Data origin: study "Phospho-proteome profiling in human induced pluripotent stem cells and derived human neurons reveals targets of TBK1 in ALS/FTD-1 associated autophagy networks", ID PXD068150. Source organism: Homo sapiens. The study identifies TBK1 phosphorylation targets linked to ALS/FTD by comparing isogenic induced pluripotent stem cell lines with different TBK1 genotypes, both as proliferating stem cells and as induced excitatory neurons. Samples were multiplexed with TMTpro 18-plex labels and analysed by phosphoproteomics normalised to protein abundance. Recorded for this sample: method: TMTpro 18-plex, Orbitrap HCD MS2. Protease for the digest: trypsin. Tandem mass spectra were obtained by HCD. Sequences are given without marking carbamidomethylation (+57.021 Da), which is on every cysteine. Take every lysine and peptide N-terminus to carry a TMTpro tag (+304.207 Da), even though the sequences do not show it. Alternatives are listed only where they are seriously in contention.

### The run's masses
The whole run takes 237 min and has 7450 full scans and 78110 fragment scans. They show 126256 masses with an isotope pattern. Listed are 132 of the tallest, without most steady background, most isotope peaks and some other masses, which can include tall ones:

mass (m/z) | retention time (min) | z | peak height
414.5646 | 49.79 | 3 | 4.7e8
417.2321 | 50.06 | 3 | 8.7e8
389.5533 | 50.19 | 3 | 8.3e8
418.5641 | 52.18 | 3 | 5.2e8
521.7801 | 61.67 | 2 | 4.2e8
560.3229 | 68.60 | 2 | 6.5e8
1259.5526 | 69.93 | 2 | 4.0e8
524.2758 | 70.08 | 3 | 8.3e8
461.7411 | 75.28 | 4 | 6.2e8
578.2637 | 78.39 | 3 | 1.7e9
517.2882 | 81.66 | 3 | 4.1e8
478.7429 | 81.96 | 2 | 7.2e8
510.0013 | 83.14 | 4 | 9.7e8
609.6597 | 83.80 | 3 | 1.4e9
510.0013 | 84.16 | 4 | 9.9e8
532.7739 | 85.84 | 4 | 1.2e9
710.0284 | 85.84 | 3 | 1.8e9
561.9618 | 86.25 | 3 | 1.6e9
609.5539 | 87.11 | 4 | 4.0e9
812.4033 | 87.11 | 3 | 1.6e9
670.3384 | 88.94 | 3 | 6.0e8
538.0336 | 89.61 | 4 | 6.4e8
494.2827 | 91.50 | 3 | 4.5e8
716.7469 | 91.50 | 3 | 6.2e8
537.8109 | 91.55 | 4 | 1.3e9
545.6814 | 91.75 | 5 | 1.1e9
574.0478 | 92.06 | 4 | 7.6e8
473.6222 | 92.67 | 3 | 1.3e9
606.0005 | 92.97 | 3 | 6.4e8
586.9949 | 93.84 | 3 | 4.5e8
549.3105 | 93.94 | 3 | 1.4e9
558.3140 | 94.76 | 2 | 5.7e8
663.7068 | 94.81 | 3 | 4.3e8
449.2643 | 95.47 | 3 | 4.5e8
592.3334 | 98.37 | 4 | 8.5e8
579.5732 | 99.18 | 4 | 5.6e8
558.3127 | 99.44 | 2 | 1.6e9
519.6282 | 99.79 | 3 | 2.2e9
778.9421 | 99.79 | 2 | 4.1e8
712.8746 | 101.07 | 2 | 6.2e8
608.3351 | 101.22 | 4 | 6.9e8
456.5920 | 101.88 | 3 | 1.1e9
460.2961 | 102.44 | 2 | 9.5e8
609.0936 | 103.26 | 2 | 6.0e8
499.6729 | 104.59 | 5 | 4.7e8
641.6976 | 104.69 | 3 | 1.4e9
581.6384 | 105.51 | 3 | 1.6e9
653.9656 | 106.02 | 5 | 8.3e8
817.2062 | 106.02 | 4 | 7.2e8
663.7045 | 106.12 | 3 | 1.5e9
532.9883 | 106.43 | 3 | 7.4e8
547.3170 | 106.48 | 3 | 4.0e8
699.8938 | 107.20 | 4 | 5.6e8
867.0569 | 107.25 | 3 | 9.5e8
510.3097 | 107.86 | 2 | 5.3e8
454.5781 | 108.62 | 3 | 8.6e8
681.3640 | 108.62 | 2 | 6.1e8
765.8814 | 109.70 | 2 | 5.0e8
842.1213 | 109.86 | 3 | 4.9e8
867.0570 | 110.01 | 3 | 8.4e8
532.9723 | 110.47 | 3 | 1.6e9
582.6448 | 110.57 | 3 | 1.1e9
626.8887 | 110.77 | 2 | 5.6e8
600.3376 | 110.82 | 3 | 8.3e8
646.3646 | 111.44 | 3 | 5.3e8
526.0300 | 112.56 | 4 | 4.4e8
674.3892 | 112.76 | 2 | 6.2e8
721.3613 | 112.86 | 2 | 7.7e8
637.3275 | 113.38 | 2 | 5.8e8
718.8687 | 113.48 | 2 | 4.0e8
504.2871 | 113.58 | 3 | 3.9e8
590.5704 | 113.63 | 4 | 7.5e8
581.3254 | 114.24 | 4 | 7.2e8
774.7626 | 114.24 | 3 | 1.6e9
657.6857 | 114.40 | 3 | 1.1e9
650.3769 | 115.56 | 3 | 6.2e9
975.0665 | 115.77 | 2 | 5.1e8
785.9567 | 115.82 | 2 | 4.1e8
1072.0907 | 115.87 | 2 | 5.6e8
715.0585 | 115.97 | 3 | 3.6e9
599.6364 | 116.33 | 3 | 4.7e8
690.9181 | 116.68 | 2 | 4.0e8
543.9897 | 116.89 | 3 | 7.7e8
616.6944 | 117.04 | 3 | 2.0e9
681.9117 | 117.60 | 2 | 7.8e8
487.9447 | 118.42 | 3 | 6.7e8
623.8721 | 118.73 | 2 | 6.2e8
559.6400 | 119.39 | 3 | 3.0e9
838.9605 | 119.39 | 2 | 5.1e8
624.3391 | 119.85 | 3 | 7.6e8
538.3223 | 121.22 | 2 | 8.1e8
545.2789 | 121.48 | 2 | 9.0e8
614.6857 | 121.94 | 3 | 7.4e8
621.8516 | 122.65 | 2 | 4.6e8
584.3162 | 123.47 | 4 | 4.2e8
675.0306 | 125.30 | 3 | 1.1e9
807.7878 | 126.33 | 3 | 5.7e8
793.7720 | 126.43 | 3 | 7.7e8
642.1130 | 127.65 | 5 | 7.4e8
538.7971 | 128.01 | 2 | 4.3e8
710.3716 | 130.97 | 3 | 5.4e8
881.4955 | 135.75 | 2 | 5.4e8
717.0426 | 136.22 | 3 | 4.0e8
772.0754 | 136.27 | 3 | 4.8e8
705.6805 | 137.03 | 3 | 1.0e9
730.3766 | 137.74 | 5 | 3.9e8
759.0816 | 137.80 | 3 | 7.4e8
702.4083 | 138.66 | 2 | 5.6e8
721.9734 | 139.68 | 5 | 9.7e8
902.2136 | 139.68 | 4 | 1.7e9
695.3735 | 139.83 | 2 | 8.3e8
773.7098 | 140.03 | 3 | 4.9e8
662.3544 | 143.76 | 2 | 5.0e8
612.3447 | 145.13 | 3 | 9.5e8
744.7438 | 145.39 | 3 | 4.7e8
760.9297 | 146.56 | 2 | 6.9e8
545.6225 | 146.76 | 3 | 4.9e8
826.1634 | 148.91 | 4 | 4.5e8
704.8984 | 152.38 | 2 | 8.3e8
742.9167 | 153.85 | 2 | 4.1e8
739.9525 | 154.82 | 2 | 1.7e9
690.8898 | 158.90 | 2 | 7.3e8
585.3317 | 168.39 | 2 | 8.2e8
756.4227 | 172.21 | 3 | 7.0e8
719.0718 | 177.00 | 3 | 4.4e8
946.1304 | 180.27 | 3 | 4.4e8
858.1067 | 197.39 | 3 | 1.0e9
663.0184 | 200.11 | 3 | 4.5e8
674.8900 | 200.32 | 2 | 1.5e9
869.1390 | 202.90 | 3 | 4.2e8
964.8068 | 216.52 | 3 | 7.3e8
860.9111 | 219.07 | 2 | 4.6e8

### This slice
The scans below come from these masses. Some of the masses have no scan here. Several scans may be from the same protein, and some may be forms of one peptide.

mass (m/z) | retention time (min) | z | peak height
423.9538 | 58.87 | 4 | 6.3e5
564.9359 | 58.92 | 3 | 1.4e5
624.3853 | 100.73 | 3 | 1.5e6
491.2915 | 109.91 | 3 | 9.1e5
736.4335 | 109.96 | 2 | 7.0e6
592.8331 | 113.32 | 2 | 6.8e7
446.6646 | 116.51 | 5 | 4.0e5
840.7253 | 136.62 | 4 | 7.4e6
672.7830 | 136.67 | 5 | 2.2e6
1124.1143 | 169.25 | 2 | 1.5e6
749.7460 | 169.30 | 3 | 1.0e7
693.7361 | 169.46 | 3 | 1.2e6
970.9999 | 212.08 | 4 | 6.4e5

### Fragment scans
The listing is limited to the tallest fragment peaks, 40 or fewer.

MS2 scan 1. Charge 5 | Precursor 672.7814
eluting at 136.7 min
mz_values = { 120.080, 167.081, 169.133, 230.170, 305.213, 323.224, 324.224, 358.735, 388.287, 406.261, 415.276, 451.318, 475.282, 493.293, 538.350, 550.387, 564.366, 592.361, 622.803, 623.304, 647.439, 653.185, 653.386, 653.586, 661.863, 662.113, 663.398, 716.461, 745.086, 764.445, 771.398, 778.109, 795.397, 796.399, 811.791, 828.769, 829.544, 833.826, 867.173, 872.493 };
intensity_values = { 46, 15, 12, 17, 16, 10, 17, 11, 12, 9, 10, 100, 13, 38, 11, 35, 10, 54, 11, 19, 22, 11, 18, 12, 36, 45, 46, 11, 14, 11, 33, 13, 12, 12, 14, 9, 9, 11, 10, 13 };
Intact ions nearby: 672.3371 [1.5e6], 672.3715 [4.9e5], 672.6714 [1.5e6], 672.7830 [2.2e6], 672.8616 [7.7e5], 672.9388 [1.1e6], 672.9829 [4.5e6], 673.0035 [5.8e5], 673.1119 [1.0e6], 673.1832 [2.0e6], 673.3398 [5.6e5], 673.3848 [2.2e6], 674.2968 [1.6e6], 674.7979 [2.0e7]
Assignments: tag ion (305.213), y_3++ (324.224), y_4-H3PO4++ (358.735), b_1 (406.261), y_5-H3PO4++ (415.276), y_1 (451.318), b_2-H2O (475.282), b_2 (493.293), y_2 (550.387), a_3 (564.366), b_3 (592.361), y_3 (647.439), parent-H3PO4^5 (653.185), parent-H3PO4^5 isotope (653.386), parent-H3PO4^5 2nd isotope (653.586), b_4 (663.398), y_4-H3PO4 (716.461), b_13+++ (745.086), b_5 (764.445), b_14+++ (778.109), b_15+++ (811.791), y_5-H3PO4 (829.544)
Top candidate: TSVATSTEGKDKDVTLS[Phospho]PVK [99%]

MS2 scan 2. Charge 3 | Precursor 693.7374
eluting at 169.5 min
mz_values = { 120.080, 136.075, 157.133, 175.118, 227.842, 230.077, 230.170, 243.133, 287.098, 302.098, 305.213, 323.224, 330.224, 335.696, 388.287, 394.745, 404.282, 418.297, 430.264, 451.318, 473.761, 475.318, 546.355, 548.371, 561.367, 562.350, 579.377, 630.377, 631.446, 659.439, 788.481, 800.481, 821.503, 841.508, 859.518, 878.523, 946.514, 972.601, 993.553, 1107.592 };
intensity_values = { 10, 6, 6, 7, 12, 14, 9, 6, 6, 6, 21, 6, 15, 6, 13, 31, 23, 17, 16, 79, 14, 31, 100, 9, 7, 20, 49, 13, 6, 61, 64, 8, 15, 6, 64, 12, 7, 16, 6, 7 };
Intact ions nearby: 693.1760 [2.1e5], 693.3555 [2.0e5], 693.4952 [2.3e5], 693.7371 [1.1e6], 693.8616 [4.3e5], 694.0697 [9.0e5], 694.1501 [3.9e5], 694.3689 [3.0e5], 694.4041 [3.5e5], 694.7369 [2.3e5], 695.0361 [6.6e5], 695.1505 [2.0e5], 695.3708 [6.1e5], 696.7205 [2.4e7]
Assignments: int(ND) (230.077), int(IE) (243.133), int(NDG) (287.098), int(DGE) (302.098), tag ion (305.213), b_1 (404.282), y_1 (451.318), b_2 (475.318), b_3 (546.355), y_2-H2O (561.367), y_2-NH3 (562.350), y_2 (579.377), a_4 (631.446), b_4 (659.439), b_5 (788.481), y_4 (821.503), b_6-H2O (841.508), b_6 (859.518), y_5 (878.523), b_7 (972.601), y_6 (993.553), y_7 (1107.592)
Top candidate: VAAIEALNDGELQK [99%]

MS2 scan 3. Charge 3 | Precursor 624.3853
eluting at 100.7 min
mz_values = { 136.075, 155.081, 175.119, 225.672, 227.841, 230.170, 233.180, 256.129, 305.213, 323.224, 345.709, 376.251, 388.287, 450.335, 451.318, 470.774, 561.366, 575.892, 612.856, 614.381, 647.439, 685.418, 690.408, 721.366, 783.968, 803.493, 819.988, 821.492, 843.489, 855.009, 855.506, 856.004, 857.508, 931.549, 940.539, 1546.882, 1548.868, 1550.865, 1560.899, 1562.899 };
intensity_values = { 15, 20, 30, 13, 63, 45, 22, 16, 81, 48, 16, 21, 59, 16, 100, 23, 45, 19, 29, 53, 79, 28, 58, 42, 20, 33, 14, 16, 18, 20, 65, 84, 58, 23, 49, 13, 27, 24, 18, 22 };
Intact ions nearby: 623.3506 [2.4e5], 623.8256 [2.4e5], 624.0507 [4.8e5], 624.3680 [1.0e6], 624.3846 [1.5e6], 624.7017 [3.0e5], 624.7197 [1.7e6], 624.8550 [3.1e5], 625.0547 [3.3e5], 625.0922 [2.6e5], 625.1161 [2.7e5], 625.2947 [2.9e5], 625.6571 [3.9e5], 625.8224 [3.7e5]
Assignments: tag ion (305.213), b_1 (376.251), y_1 (451.318), y_5++ (575.892), b_6++ (612.856), y_3 (647.439), b_4 (721.366)
Top candidate: ATEDAKPVK [99%]

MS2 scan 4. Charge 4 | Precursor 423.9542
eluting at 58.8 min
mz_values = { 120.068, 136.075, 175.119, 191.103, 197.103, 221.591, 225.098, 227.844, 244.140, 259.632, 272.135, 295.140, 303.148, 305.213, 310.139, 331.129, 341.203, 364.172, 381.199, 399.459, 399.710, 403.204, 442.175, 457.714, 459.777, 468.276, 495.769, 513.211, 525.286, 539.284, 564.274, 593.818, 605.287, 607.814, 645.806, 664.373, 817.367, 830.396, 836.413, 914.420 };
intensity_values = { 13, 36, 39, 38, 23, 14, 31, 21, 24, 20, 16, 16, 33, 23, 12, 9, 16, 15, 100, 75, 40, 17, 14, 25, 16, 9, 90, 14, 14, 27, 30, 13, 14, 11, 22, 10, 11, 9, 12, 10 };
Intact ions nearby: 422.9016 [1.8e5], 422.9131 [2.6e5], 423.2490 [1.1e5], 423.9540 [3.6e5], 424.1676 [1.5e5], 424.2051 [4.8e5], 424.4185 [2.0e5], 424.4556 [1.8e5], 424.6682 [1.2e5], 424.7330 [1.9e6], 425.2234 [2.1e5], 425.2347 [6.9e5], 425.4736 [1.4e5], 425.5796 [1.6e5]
Assignments: immonium Y (136.075), y_1 (175.119), y_3-H3PO4++ (191.103), int(SH-CO) (197.103), int(SH) (225.098), y_2-H3PO4 (244.140), y_4-H3PO4++ (259.632), y_5-H3PO4++ (303.148), tag ion (305.213), int(PPD) (310.139), b_3++ (341.203), y_3-H3PO4 (381.199), parent-H3PO4++++ (399.459), parent-H3PO4++++ isotope (399.710), y_8-H3PO4++ (457.714), b_1 (468.276), b_6++ (495.769), b_7++ (539.284), y_10-H3PO4++ (564.274), y_5-H3PO4 (605.287), b_8++ (607.814), b_3-NH3 (664.373), y_7-H3PO4 (817.367), y_8-H3PO4 (914.420)
Top candidate: YGRPPDSHHS[Phospho]R [99%]

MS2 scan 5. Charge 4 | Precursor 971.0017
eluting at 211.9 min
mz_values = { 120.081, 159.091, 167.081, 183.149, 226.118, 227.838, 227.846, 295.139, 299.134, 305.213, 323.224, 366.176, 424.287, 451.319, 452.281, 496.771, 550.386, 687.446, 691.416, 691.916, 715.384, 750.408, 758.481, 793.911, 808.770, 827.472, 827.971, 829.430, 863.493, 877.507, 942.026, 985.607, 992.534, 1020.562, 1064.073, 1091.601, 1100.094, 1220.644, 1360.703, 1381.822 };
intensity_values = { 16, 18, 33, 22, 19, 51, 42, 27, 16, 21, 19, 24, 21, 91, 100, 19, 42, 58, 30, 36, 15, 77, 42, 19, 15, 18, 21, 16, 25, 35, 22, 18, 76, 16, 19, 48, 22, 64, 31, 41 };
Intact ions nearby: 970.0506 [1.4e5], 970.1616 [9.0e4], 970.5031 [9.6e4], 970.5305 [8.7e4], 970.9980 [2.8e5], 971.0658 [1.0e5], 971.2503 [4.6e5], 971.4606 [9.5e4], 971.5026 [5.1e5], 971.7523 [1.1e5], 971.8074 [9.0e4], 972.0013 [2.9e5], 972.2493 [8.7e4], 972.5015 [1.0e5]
Assignments: immonium F (120.081), immonium W (159.091), int(PQ) (226.118), int(PSN) (299.134), tag ion (305.213), a_1 (424.287), y_1 (451.319), b_1 (452.281), y_2 (550.386), y_3 (687.446), y_9++ (691.416), y_9++ isotope (691.916), b_4 (750.408), y_4 (758.481), y_12++ (827.472), y_12++ isotope (827.971), b_5 (863.493), y_6 (985.607), b_6 (992.534), y_16++ (1020.562), y_17++ (1064.073), b_7 (1091.601), b_8 (1220.644), b_10-H3PO4 (1360.703), y_9 (1381.822)
Top candidate: FPSNLEVEAS[Phospho]PQASSAEVNASPLWNLAHVK [95%]

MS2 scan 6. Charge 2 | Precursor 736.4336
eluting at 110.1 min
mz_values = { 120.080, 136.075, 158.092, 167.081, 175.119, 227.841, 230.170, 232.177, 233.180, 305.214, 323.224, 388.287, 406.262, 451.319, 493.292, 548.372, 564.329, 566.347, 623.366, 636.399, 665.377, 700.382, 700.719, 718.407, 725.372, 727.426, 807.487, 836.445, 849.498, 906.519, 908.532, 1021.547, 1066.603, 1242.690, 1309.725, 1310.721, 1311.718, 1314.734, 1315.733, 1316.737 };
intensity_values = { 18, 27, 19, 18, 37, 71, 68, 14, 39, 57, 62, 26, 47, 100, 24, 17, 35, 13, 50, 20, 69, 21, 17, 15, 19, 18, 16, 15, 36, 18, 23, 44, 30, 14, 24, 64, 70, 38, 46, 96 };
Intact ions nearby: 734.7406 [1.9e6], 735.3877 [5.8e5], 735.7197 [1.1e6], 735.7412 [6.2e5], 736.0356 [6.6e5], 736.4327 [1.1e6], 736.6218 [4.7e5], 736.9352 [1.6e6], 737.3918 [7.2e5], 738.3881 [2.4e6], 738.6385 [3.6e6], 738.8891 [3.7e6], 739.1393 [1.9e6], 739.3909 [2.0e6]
Assignments: tag ion (305.214), b_1 (406.262), y_1 (451.319), b_2 (493.292), b_3 (564.329), y_2 (566.347), y_3 (623.366), b_4 (665.377), b_5-H2O (718.407), parent-H2O++ (727.426), y_5 (807.487), b_6 (849.498), b_7 (906.519), y_6 (908.532), b_8 (1021.547), y_8 (1066.603)
Top candidate: TSATALGDK [99%]

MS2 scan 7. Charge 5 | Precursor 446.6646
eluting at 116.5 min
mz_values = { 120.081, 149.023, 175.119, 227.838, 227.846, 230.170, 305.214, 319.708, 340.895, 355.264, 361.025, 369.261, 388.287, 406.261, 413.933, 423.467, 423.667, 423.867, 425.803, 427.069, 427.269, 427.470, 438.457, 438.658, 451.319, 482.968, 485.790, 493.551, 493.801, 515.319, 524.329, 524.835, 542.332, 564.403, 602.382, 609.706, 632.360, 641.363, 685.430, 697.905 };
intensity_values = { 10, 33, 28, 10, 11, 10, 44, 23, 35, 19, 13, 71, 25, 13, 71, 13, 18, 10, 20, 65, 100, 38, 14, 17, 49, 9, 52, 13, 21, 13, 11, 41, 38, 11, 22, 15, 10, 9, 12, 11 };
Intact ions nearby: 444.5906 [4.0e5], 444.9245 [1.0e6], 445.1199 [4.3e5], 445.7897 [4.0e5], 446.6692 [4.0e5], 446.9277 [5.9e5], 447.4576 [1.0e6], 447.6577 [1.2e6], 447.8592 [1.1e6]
Assignments: tag ion (305.214), b_1++ (369.261), b_2++ (425.803), parent-H3PO4^5 (427.069), parent-H3PO4^5 isotope (427.269), parent-H3PO4^5 2nd isotope (427.470), y_1 (451.319), y_5++ (485.790), b_4-H3PO4++ (524.835), y_6++ (542.332), y_8-H3PO4++ (641.363), y_3 (685.430), y_9-H3PO4++ (697.905)
Top candidate: KLS[Phospho]ELERPHK [99%]

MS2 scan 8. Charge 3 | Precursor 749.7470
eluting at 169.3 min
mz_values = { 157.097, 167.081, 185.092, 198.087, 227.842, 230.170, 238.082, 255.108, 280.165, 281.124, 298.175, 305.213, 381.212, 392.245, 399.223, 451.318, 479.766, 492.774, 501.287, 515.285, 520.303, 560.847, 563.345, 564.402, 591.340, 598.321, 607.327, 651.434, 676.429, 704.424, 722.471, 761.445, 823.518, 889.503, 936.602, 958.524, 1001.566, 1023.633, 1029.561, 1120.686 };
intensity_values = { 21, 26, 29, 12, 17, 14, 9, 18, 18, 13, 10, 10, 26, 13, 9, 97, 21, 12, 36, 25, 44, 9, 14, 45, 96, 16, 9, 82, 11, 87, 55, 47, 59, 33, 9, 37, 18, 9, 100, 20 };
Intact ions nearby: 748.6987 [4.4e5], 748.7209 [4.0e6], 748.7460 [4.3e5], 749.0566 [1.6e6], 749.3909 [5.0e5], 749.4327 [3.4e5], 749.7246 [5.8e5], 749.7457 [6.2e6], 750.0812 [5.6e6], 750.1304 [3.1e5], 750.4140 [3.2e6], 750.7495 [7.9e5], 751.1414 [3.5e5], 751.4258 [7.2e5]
Assignments: int(PS-CO) (157.097), int(PS-H2O) (167.081), int(PS) (185.092), int(PSL-H2O) (280.165), int(PSL) (298.175), tag ion (305.213), b_1 (392.245), int(PSLT) (399.223), y_1 (451.318), b_2 (520.303), y_8++ (560.847), a_3 (563.345), y_2 (564.402), b_3 (591.340), y_3 (651.434), a_4 (676.429), b_4 (704.424), y_4 (722.471), b_5 (761.445), y_5 (823.518), b_6 (889.503), y_6 (936.602), b_7-H3PO4 (958.524), y_7 (1023.633), b_8-H3PO4 (1029.561), y_8 (1120.686)
Top candidate: SQALGQS[Phospho]APSLTASLK [99%]

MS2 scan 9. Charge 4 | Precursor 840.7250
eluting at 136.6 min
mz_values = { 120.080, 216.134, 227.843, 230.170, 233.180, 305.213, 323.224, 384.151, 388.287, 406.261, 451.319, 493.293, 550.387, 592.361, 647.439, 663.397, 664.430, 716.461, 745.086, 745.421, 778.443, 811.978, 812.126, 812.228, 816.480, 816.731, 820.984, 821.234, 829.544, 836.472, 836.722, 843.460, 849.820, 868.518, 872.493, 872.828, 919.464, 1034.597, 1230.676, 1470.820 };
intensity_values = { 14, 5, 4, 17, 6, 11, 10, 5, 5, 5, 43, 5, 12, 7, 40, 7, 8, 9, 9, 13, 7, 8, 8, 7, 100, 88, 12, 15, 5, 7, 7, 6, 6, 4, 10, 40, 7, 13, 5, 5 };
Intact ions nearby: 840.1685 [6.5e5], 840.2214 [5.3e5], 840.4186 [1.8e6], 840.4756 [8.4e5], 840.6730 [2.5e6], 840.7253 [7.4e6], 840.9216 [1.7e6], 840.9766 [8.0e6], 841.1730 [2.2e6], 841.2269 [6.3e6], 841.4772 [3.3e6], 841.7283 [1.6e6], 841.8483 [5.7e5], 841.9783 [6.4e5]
Same neutral mass as scan 1, in a different charge state and at about the same time. Shared peaks include that scan's b_1, b_2, b_3, b_4, b_13+++, y_1, y_2 and y_3.
Assignments: tag ion (305.213), b_1 (406.261), y_1 (451.319), b_2 (493.293), y_2 (550.387), b_3 (592.361), y_3 (647.439), b_4 (663.397), y_4-H3PO4 (716.461), b_13+++ (745.086), b_13+++ isotope (745.421), y_5-H3PO4 (829.544), parent-NH3++++ (836.472), parent-NH3++++ isotope (836.722), b_11++ (843.460)
Top candidate: TSVATSTEGKDKDVTLS[Phospho]PVK [98%]

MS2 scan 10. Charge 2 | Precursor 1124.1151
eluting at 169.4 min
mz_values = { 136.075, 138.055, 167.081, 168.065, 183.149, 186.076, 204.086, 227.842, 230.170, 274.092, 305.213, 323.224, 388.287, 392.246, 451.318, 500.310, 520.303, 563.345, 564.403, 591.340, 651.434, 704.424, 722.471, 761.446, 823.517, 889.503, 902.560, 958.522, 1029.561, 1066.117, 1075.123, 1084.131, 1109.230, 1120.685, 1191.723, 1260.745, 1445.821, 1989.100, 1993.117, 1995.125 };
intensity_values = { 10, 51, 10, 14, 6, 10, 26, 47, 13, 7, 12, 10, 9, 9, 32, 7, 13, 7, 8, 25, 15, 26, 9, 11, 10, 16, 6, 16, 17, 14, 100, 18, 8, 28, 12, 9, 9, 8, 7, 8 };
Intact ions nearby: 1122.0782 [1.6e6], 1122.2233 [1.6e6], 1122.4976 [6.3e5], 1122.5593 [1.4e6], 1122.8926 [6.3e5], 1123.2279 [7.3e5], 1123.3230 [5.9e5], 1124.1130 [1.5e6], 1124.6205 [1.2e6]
The same neutral mass as scan 8, at another charge and at about the same time. Recurring here: scan 8's b_5, b_6, y_1, y_2, y_3, y_4, y_5 and y_8.
Assignments: tag ion (305.213), b_1 (392.246), y_1 (451.318), b_2 (520.303), a_3 (563.345), y_2 (564.403), b_3 (591.340), y_3 (651.434), b_4 (704.424), y_4 (722.471), b_5 (761.446), y_5 (823.517), b_6 (889.503), b_7-H3PO4 (958.522), b_8-H3PO4 (1029.561), parent-H3PO4++ (1075.123), y_8 (1120.685), y_9 (1191.723), y_10-H3PO4 (1260.745), y_12-H3PO4 (1445.821)
Top candidate: SQALGQS[Phospho]APSLTASLK [99%]

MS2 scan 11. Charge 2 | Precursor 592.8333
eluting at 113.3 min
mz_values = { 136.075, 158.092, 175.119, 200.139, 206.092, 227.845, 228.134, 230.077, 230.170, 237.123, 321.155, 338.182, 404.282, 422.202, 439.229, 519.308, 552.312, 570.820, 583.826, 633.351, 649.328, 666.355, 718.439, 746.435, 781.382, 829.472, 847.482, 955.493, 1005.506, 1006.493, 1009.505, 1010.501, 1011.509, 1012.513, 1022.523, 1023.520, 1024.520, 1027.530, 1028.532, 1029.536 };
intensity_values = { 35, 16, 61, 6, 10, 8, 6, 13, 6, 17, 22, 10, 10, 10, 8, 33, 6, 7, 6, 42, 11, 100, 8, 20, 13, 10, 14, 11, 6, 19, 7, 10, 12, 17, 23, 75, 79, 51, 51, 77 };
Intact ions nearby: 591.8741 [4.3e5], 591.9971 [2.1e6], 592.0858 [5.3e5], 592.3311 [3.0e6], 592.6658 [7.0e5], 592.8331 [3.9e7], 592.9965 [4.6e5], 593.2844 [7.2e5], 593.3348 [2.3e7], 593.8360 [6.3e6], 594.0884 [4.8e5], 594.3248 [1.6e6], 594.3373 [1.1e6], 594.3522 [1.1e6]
Assignments: immonium Y (136.075), y_1-NH3 (158.092), y_1 (175.119), int(NL-CO) (200.139), int(NL) (228.134), int(DN) (230.077), y_2-NH3 (321.155), y_2 (338.182), b_1 (404.282), y_3-NH3 (422.202), y_3 (439.229), b_2 (519.308), y_4 (552.312), parent-H2O++ (583.826), b_3 (633.351), y_5-NH3 (649.328), y_5 (666.355), a_4 (718.439), b_4 (746.435), y_6 (781.382), b_5-H2O (829.472), b_5 (847.482)
Top candidate: VDNLTYR [99%]

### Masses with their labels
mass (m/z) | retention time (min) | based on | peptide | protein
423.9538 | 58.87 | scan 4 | YGRPPDSHHS[Phospho]R | SRSF2
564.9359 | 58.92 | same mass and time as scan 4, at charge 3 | YGRPPDSHHS[Phospho]R | SRSF2
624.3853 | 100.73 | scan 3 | ATEDAKPVK | SUPT7L
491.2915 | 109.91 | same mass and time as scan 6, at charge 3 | TSATALGDK | ELOA
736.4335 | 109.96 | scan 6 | TSATALGDK | ELOA
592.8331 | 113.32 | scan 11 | VDNLTYR | SRSF2 (or a close relative)
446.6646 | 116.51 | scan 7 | KLS[Phospho]ELERPHK | ELOA
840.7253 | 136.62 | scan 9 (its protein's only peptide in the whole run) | TSVATSTEGKDKDVTLS[Phospho]PVK | BOD1L1 (rests on one peptide)
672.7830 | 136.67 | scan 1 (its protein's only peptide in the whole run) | TSVATSTEGKDKDVTLS[Phospho]PVK | BOD1L1 (rests on one peptide)
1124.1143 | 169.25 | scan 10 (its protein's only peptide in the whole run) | SQALGQS[Phospho]APSLTASLK | MAST4 (rests on one peptide)
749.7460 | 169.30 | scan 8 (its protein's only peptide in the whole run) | SQALGQS[Phospho]APSLTASLK | MAST4 (rests on one peptide)
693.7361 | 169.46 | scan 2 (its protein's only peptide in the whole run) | VAAIEALNDGELQK | ST13P4 (or a close relative) (rests on one peptide)
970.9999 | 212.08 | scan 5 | FPSNLEVEAS[Phospho]PQASSAEVNASPLWNLAHVK | SUPT7L

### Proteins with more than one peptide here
- Scans 3 and 5: 2 peptides of STAGA complex 65 subunit gamma (SUPT7L, O94864). These scans cover residues 266-274 and 314-343 of its 414 residues.
- Scans 4 and 11: 2 peptides of Serine/arginine-rich splicing factor 2 (SRSF2, Q01130). These scans cover residues 18-24 and 92-102 of its 221 residues. 1 of the peptides could also come from a close relative.
- Scans 6 and 7: 2 peptides of Elongin-A (ELOA, Q14241). These scans cover residues 135-144 and 426-434 of its 772 residues.